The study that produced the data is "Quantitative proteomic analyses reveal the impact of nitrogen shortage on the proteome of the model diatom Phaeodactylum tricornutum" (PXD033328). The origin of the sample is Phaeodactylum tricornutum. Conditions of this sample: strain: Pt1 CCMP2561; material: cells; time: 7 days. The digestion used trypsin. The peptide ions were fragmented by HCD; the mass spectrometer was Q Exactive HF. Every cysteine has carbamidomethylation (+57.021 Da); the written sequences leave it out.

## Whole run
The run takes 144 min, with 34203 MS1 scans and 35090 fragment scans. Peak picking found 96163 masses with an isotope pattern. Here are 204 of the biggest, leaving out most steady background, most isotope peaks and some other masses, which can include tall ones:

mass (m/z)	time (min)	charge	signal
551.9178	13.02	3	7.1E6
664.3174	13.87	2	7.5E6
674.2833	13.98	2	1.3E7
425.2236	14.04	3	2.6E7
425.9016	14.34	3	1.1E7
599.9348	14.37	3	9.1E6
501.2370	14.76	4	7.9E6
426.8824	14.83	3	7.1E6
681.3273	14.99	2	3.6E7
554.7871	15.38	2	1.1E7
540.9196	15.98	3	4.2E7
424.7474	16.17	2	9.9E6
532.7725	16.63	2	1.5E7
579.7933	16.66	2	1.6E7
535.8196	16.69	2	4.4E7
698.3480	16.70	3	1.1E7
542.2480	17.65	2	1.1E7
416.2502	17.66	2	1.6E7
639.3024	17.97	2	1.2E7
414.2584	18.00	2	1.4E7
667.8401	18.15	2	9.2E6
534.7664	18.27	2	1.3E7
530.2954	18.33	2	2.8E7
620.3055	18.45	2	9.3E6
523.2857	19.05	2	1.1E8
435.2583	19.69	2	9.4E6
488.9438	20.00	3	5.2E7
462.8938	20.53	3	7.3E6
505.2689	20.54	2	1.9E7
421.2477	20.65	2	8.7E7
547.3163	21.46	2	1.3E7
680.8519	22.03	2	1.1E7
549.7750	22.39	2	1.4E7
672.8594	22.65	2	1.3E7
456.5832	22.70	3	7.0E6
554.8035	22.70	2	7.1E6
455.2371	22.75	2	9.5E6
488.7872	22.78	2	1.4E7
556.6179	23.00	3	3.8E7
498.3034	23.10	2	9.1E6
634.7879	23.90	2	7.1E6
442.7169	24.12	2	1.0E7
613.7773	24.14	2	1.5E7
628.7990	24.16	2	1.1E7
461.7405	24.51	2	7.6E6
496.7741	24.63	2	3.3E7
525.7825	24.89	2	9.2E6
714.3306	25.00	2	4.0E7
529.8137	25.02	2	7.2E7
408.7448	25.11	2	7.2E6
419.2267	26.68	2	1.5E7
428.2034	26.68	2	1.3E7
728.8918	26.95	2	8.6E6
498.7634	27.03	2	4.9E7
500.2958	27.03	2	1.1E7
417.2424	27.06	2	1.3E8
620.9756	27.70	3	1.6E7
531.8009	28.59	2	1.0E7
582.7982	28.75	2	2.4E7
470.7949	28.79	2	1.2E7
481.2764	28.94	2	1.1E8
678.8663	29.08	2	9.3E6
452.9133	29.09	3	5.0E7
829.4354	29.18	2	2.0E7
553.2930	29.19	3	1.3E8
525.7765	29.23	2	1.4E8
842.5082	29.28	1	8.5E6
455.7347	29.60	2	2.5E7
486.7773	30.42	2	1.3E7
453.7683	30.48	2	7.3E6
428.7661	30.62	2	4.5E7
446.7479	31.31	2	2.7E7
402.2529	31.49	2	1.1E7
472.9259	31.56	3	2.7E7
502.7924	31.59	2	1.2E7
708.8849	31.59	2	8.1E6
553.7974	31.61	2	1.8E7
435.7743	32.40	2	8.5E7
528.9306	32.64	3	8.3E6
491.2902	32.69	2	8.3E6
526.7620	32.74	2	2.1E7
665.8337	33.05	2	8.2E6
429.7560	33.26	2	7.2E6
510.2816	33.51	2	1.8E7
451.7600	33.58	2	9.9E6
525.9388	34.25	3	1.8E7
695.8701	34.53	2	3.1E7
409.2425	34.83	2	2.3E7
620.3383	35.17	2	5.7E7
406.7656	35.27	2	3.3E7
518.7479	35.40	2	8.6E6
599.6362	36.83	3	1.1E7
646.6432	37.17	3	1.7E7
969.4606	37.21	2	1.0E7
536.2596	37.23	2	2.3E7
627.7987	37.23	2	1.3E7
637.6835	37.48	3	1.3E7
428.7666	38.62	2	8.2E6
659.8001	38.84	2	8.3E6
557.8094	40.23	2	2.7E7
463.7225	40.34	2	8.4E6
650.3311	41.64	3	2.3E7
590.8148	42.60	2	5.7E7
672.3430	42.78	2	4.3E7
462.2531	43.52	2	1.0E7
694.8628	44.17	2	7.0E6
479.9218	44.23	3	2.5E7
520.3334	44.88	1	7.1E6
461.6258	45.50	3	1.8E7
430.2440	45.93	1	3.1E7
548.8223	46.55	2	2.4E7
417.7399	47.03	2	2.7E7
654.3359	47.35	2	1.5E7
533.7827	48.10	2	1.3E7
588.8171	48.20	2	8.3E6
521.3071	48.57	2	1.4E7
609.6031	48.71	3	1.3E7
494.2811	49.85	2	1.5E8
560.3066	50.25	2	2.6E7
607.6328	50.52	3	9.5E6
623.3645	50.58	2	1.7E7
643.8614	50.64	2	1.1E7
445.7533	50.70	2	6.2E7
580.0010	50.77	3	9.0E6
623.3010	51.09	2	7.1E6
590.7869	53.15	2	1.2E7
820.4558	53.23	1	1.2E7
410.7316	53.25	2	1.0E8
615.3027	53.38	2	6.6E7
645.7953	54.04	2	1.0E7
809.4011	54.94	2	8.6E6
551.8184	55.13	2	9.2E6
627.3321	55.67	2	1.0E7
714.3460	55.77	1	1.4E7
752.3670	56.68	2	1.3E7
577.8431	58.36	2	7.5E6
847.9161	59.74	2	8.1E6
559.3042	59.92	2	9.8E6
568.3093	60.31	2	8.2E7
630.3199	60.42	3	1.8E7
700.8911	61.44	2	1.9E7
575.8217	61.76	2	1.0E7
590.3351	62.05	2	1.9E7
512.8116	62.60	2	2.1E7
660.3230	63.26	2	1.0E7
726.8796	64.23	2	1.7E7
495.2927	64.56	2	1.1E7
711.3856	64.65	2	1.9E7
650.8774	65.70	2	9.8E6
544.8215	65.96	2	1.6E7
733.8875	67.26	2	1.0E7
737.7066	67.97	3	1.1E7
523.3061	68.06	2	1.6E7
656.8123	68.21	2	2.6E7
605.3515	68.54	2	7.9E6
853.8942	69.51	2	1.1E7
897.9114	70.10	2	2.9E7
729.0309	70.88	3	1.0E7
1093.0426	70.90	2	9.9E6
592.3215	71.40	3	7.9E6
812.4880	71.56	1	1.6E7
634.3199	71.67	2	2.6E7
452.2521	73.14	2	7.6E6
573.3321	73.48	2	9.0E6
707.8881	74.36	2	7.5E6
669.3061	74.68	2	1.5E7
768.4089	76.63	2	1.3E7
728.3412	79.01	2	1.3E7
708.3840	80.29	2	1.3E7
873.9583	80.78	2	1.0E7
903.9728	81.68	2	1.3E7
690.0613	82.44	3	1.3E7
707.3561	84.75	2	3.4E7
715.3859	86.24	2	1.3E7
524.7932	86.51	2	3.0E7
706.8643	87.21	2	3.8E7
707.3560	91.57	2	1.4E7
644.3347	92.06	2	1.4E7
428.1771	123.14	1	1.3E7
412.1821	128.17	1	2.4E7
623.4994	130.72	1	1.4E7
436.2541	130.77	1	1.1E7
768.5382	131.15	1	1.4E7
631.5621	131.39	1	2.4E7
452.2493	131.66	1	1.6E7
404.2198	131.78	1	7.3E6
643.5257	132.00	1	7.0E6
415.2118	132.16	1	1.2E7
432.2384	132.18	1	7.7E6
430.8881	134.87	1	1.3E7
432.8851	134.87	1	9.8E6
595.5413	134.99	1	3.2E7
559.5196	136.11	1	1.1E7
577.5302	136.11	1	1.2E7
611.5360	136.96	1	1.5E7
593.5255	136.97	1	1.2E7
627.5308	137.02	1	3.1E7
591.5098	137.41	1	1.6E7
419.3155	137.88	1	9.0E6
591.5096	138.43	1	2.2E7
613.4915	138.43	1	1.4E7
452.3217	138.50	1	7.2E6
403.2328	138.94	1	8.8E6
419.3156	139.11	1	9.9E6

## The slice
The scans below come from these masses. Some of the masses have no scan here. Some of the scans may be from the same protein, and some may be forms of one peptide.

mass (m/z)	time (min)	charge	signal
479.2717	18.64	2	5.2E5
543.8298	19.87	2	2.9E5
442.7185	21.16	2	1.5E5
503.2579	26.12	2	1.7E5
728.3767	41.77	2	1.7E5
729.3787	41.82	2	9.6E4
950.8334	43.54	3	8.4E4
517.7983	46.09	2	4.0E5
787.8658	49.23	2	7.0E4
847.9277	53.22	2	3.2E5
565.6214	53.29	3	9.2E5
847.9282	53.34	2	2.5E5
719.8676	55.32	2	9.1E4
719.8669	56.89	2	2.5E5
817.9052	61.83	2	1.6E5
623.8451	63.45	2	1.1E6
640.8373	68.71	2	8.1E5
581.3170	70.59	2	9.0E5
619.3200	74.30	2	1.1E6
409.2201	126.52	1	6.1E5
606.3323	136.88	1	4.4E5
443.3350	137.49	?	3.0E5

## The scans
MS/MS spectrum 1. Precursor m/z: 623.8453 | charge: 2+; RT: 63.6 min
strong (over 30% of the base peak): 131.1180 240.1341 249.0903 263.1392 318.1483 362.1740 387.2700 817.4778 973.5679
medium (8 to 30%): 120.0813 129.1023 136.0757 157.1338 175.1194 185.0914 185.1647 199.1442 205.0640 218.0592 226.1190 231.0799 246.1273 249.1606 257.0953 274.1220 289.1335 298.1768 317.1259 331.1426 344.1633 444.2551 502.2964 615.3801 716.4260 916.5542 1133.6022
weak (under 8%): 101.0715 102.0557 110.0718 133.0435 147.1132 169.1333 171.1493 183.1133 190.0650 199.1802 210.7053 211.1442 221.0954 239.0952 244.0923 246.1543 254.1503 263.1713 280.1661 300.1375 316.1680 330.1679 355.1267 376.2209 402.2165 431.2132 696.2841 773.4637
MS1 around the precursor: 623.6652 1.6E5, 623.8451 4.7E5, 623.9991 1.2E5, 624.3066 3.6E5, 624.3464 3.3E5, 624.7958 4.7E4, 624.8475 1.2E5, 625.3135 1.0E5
Proposed peptides: {"LCGVTTLDVIR": "99%"}
From: a variant or close relative of malate dehydrogenase (MDH, B7GEG9)
Annotated peaks: 133.0435 is imm(C(cam)), 175.1194 is y1, 246.1273 is a2, 274.1220 is b2, 317.1259 is int. CGV, 330.1679 is int. TLD, 331.1426 is b3, 387.2700 is y3, 431.2132 is int. TTLD, 502.2964 is y4, 615.3801 is y5, 716.4260 is y6, 817.4778 is y7, 916.5542 is y8, 973.5679 is y9, 1133.6022 is y10

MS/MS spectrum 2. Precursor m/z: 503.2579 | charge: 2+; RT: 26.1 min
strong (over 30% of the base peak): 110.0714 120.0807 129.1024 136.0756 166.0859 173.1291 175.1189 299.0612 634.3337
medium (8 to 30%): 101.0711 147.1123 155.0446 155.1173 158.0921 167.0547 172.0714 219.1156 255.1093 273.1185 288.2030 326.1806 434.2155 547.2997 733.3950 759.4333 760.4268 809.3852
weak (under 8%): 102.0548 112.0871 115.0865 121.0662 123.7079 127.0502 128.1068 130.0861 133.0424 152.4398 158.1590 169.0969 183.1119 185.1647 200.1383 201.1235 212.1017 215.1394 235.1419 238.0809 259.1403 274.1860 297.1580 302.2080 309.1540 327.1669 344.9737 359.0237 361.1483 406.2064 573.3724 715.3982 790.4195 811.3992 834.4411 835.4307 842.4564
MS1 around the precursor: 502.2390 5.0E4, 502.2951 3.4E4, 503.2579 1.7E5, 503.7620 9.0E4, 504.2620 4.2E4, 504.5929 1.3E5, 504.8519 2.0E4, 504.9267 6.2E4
Proposed peptides: {"GNTVSLCVR": "90%"}
From: ferredoxin--NADP(+) reductase (PHATRDRAFT_15777, B7G9T8)
Annotated peaks: 112.0871 is imm(R-17), 133.0424 is imm(C(cam)), 155.0446 is b2-17, 158.0921 is y1-17, 172.0714 is b2, 175.1189 is y1, 255.1093 is b3-18, 273.1185 is b3, 274.1860 is y2, 309.1540 is y5-17^2, 434.2155 is y3, 547.2997 is y4, 634.3337 is y5, 715.3982 is y6-18, 733.3950 is y6, 834.4411 is y7

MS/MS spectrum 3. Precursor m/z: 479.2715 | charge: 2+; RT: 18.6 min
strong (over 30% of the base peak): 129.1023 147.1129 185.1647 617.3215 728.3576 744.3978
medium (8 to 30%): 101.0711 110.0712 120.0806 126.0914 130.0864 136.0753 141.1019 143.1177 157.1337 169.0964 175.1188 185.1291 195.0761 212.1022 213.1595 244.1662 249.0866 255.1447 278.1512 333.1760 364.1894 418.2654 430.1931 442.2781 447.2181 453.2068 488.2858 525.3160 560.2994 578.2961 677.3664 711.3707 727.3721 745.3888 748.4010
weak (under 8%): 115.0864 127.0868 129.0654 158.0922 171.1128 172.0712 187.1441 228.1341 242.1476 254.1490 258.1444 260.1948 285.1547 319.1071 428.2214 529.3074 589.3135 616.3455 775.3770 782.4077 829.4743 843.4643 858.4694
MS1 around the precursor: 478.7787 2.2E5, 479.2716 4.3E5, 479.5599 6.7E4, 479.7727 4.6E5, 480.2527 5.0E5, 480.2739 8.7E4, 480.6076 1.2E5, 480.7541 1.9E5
Proposed peptides: {"VLQGLNGEK": "99%"}
From: malate dehydrogenase (MDH, B7GEG9)
Annotated peaks: 101.0711 is imm(Q), 129.1023 is y1-18, 130.0864 is y1-17, 147.1129 is y1, 185.1647 is a2, 213.1595 is b2, 258.1444 is y2-18, 285.1547 is int. GLN, 333.1760 is y3, 364.1894 is y7-18^2, 430.1931 is y4-17, 447.2181 is y4, 560.2994 is y5, 617.3215 is y6, 727.3721 is y7-18, 728.3576 is y7-17, 745.3888 is y7, 858.4694 is y8

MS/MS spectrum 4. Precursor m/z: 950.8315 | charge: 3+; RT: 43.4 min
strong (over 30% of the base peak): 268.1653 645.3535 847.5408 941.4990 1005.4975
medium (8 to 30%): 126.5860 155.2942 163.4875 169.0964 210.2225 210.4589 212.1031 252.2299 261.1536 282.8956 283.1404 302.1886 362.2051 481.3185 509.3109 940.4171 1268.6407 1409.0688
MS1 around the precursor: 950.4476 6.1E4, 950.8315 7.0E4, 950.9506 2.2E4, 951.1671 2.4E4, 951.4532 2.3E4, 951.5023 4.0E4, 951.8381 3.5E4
Proposed peptides: {"APVVKPAIAPGPENSSTTSSNSLPSVTNK": "60%"}
From: Uncharacterized protein (PHATRDRAFT_36590, B7G1S5), if the peptide is right
Annotated peaks: 169.0964 is b2, 261.1536 is y2, 268.1653 is b3, 362.2051 is y3, 645.3535 is y6, 847.5408 is b9, 941.4990 is y9-18

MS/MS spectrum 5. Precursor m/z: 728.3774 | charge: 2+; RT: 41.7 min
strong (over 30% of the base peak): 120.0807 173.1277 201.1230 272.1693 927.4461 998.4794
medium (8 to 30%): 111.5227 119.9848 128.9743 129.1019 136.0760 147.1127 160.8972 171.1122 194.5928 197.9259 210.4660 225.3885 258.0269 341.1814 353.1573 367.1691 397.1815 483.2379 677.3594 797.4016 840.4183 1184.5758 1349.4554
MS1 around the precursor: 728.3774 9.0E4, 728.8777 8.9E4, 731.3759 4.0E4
Proposed peptides: {"SLASVASYSSASVAR": "90%"}
From: malate dehydrogenase (MDH, B7GEG9)
Annotated peaks: 136.0760 is imm(Y), 171.1122 is int. VA, 173.1277 is a2, 201.1230 is b2, 341.1814 is b4-18, 677.3594 is y7, 840.4183 is y8, 927.4461 is y9, 998.4794 is y10, 1184.5758 is y12

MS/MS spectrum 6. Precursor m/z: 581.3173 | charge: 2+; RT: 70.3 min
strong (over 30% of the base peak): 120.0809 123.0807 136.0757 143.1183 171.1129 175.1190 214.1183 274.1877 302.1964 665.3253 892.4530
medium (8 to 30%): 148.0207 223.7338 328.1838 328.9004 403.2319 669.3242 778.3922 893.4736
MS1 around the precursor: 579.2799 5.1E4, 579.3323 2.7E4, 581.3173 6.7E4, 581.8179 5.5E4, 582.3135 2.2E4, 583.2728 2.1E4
Proposed peptides: {"VAVNIFDEVR": "99%"}
From: Copine (PHATRDRAFT_13587, B7G1Z1)
Annotated peaks: 120.0809 is imm(F), 143.1183 is a2, 171.1129 is b2, 175.1190 is y1, 214.1183 is int. VN, 274.1877 is y2, 403.2319 is y3, 665.3253 is y5, 892.4530 is y7

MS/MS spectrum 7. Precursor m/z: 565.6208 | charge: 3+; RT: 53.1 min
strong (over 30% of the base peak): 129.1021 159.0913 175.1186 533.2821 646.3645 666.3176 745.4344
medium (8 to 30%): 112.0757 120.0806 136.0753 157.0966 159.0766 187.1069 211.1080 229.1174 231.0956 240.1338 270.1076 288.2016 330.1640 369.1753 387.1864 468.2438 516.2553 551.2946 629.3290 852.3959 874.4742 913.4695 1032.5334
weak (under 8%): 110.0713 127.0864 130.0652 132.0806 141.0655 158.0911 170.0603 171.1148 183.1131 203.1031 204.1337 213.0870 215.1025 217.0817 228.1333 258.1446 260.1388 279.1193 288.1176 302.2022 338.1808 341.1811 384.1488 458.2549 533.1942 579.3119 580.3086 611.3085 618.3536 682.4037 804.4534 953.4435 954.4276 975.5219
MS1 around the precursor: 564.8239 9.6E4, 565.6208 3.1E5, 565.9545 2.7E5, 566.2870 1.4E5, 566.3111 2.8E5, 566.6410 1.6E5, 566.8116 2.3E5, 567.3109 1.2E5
Proposed peptides: {"KVDAAGSLTWDNVYR": "99%"}
From: Copine (PHATRDRAFT_13587, B7G1Z1)
Annotated peaks: 136.0753 is imm(Y), 158.0911 is y1-17, 159.0913 is imm(W), 175.1186 is y1, 240.1338 is int. GSL-18, 258.1446 is int. GSL, 338.1808 is y2, 468.2438 is b5-17, 533.2821 is y4-18, 551.2946 is y4, 611.3085 is b7-18, 629.3290 is b7, 666.3176 is y5, 852.3959 is y6, 953.4435 is y7

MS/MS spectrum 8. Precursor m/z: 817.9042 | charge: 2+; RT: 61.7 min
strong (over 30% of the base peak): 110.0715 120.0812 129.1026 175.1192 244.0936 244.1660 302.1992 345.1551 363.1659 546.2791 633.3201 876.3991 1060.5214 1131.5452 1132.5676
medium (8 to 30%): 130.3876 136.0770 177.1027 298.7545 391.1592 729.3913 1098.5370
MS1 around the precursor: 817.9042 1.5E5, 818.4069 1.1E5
Proposed peptides: {"ADGFIAALDQSGGSTPK": "99%"}
From: fructose-bisphosphate aldolase (Fba4, B7FRC1)
Annotated peaks: 120.0812 is imm(F), 129.1026 is y1-18, 244.0936 is b3, 244.1660 is y2, 363.1659 is a4, 391.1592 is b4, 546.2791 is y6, 633.3201 is y7, 876.3991 is y9, 1060.5214 is y11, 1131.5452 is y12

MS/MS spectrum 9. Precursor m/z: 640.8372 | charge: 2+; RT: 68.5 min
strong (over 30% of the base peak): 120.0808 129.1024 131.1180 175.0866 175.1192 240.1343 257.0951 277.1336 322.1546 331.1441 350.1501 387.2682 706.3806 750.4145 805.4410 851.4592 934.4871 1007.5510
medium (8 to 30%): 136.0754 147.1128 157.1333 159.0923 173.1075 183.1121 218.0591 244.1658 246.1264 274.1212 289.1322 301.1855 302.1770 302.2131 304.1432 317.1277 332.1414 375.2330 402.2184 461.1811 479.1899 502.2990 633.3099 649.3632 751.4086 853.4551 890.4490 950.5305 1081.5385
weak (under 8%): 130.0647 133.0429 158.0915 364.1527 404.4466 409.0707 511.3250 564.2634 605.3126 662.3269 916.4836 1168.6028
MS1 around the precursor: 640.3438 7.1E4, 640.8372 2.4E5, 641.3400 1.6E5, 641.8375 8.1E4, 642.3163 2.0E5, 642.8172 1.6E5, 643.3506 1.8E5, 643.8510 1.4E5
Proposed peptides: {"LCGVTTFDVIR": "99%"}
From: malate dehydrogenase (MDH, B7GEG9)
Annotated peaks: 120.0808 is imm(F), 133.0429 is imm(C(cam)), 158.0915 is y1-17, 175.1192 is y1, 246.1264 is a2, 274.1212 is b2, 317.1277 is int. CGV, 331.1441 is b3, 364.1527 is int. TFD, 387.2682 is y3, 502.2990 is y4, 649.3632 is y5, 750.4145 is y6, 851.4592 is y7, 950.5305 is y8, 1007.5510 is y9

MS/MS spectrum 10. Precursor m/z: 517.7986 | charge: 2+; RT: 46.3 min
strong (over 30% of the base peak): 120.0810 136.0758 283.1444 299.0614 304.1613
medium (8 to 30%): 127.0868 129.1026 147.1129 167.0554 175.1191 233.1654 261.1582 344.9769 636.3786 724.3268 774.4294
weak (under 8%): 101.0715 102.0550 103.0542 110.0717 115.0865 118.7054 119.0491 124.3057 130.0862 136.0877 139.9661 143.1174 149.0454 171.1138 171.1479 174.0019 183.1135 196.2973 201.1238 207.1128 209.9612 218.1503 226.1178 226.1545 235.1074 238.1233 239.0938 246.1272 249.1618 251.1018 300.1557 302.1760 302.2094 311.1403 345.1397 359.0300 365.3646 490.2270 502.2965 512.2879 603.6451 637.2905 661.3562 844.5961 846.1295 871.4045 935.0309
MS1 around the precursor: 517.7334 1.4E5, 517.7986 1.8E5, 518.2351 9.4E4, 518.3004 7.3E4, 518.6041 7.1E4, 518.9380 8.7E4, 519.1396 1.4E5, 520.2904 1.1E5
Proposed peptides: {"LFLENTVAK": "45%"}
From: ferredoxin--NADP(+) reductase (PHATRDRAFT_15777, B7G9T8), if the peptide is right
Annotated peaks: 102.0550 is imm(E), 120.0810 is imm(F), 129.1026 is y1-18, 130.0862 is y1-17, 147.1129 is y1, 201.1238 is y2-17, 218.1503 is y2, 233.1654 is a2, 261.1582 is b2, 345.1397 is int. ENT, 661.3562 is y6, 774.4294 is y7

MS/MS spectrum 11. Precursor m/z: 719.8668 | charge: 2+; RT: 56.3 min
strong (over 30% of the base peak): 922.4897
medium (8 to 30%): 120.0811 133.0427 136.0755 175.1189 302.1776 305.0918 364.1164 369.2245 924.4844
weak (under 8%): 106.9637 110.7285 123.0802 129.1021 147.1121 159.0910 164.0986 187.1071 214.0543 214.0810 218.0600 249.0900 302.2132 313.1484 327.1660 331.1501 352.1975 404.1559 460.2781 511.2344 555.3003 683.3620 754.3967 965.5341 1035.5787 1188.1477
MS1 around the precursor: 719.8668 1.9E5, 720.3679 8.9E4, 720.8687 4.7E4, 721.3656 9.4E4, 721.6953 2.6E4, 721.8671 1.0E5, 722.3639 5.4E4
Proposed peptides: {"VSGCLPAAGAWPPR": "99%"}
From: malate dehydrogenase (MDH, B7GEG9)
Annotated peaks: 133.0427 is imm(C(cam)), 159.0910 is imm(W), 175.1189 is y1, 187.1071 is b2, 218.0600 is int. GC, 305.0918 is int. SGC, 352.1975 is y3-17, 369.2245 is y3, 404.1559 is b4, 555.3003 is y4, 683.3620 is y6, 754.3967 is y7, 922.4897 is y9, 1035.5787 is y10

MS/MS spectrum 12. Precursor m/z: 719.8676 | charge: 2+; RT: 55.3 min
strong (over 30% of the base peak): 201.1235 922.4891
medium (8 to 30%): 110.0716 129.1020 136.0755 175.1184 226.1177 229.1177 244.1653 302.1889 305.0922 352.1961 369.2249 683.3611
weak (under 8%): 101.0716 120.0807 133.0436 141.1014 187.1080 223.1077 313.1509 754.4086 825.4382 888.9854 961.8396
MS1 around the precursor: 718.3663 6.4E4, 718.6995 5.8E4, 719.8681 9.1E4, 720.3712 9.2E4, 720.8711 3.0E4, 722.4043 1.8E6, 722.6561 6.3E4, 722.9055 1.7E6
Same precursor as scan 11. Recurring here: that scan's b2, y1, y3, y6, y7 and y9.
Proposed peptides: {"VSGCLPAAGAWPPR": "99%"}
From: malate dehydrogenase (MDH, B7GEG9)
Annotated peaks: 133.0436 is imm(C(cam)), 175.1184 is y1, 187.1080 is b2, 226.1177 is b3-18, 305.0922 is int. SGC, 352.1961 is y3-17, 369.2249 is y3, 683.3611 is y6, 754.4086 is y7, 825.4382 is y8, 922.4891 is y9

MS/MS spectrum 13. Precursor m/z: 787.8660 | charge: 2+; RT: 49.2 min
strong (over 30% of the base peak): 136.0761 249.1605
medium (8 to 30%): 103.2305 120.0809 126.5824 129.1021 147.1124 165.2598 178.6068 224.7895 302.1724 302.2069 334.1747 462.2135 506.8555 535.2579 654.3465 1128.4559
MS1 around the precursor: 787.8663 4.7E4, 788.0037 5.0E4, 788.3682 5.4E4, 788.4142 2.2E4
Proposed peptides: {"LYGISDDSYVEGEK": "90%"}
From: fructose-bisphosphate aldolase (Fba4, B7FRC1)
Annotated peaks: 129.1021 is y1-18, 136.0761 is imm(Y), 147.1124 is y1, 249.1605 is a2, 334.1747 is b3, 462.2135 is y4, 1128.4559 is y10

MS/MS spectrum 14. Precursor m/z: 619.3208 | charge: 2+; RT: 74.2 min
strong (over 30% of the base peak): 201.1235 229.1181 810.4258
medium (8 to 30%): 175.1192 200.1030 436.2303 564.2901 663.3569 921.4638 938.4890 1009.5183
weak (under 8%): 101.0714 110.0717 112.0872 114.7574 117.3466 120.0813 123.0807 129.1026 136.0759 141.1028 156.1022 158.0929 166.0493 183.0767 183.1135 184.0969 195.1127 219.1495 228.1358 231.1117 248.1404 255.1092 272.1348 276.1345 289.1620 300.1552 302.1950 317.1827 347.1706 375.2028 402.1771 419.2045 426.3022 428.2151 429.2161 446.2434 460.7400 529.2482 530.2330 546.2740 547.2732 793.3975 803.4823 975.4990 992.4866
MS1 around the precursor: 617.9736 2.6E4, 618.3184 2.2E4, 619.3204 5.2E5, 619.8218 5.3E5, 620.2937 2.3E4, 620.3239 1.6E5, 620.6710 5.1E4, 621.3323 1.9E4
Proposed peptides: {"DIAQFVQFNR": "99%"}
From: Copine (PHATRDRAFT_13587, B7G1Z1)
Annotated peaks: 101.0714 is imm(Q), 112.0872 is imm(R-17), 120.0813 is imm(F), 158.0929 is y1-17, 175.1192 is y1, 200.1030 is int. AQ, 201.1235 is a2, 228.1358 is int. VQ, 229.1181 is b2, 248.1404 is int. QF-28, 272.1348 is y2-17, 276.1345 is int. QF, 289.1620 is y2, 300.1552 is b3, 347.1706 is int. AQF, 375.2028 is int. QFV, 419.2045 is y3-17, 428.2151 is b4, 436.2303 is y3, 446.2434 is int. AQFV, 564.2901 is y4, 663.3569 is y5, 793.3975 is y6-17, 810.4258 is y6, 921.4638 is y7-17, 938.4890 is y7, 992.4866 is y8-17, 1009.5183 is y8

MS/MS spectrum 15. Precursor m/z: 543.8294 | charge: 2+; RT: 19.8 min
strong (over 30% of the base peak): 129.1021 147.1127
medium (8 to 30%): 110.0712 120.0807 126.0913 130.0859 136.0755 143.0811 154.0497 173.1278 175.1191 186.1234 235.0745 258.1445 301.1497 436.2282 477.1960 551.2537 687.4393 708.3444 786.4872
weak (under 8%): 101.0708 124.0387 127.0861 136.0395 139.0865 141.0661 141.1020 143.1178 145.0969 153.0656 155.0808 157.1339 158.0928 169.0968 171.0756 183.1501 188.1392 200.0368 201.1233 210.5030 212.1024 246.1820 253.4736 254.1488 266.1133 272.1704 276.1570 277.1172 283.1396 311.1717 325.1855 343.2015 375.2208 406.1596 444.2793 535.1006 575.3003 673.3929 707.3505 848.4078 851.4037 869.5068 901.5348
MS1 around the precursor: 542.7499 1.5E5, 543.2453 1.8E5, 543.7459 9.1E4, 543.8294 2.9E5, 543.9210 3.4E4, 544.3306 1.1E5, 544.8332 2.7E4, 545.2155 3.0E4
Proposed peptides: {"GKDVGAITVVK": "99%"}
From: Copine (PHATRDRAFT_13587, B7G1Z1)
Annotated peaks: 129.1021 is y1-18, 130.0859 is y1-17, 147.1127 is y1, 169.0968 is b2-17, 186.1234 is b2, 246.1820 is y2, 283.1396 is b3-18, 301.1497 is b3, 687.4393 is y7, 901.5348 is y9

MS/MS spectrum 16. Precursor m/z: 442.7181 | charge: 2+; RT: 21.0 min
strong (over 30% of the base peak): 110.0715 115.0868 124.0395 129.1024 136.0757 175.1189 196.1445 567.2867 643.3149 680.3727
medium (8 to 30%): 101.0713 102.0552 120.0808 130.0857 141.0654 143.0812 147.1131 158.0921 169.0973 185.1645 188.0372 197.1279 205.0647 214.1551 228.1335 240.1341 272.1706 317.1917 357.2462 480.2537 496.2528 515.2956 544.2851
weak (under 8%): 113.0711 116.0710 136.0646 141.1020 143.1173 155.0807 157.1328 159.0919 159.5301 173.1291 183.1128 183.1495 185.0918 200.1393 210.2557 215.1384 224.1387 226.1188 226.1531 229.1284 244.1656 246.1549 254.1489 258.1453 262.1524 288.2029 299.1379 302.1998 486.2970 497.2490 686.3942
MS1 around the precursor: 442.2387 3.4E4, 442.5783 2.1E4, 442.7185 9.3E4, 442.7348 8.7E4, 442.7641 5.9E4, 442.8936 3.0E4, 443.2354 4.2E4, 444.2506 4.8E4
Proposed peptides: {"GM(ox)IASFSR": "99%"}
From: fructose-bisphosphate aldolase (Fba4, B7FRC1)
Annotated peaks: 120.0808 is imm(F), 141.0654 is b2-64, 158.0921 is y1-17, 175.1189 is y1, 205.0647 is b2, 254.1489 is b3-64, 262.1524 is y2, 496.2528 is y4, 567.2867 is y5, 680.3727 is y6

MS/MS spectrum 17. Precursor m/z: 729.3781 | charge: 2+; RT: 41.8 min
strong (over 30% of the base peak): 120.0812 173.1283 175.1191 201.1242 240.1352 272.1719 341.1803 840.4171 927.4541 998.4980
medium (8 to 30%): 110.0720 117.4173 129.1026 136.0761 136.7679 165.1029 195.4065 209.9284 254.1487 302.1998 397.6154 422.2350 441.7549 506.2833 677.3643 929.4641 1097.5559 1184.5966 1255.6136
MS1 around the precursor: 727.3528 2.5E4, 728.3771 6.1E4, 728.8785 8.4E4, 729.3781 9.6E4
Proposed peptides: {"SLASVASYSSASVAR as its M+2 isotope": "99%"}
From: malate dehydrogenase (MDH, B7GEG9)
Annotated peaks: 136.0761 is imm(Y), 173.1283 is a2, 175.1191 is y1, 201.1242 is b2, 254.1487 is b3-18, 341.1803 is b4-18, 677.3643 is y7, 840.4171 is y8, 927.4541 is y9, 998.4980 is y10, 1097.5559 is y11, 1184.5966 is y12, 1255.6136 is y13

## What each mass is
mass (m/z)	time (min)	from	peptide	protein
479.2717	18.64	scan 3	VLQGLNGEK	MDH
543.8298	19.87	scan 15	GKDVGAITVVK	Copine (B7G1Z1)
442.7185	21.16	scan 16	GM(ox)IASFSR	Fba4
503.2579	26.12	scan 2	GNTVSLCVR	ferredoxin--NADP(+) reductase (B7G9T8)
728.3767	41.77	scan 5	SLASVASYSSASVAR	MDH
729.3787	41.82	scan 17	SLASVASYSSASVAR as its M+2 isotope	MDH
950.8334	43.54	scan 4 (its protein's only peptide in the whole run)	APVVKPAIAPGPENSSTTSSNSLPSVTNK (uncertain)	Uncharacterized protein (B7G1S5), if the peptide is right (rests on one peptide)
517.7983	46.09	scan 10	LFLENTVAK (only a guess)	ferredoxin--NADP(+) reductase (B7G9T8), if the peptide is right
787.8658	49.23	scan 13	LYGISDDSYVEGEK	Fba4
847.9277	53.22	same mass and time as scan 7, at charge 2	KVDAAGSLTWDNVYR	Copine (B7G1Z1)
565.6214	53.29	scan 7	KVDAAGSLTWDNVYR	Copine (B7G1Z1)
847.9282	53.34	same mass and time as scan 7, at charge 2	KVDAAGSLTWDNVYR	Copine (B7G1Z1)
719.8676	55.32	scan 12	VSGCLPAAGAWPPR	MDH
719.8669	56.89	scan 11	VSGCLPAAGAWPPR	MDH
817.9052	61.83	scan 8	ADGFIAALDQSGGSTPK	Fba4
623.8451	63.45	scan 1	LCGVTTLDVIR	a variant or close relative of MDH
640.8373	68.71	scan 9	LCGVTTFDVIR	MDH
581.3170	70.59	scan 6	VAVNIFDEVR	Copine (B7G1Z1)
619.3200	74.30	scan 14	DIAQFVQFNR	Copine (B7G1Z1)
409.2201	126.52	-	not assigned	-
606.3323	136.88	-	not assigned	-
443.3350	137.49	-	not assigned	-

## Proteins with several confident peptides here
- Scans 1, 3, 5, 9, 11, 12 and 17: 5 peptides of malate dehydrogenase (MDH, B7GEG9) or of its close relatives.
- Scans 6, 7, 14 and 15: 4 peptides of Copine (PHATRDRAFT_13587, B7G1Z1). These scans cover residues 24-33, 109-123, 196-206 and 408-417 of its 453 residues.
- Scans 8, 13 and 16: 3 peptides of fructose-bisphosphate aldolase (Fba4, B7FRC1). These scans cover residues 14-30, 34-47 and 259-266 of its 299 residues.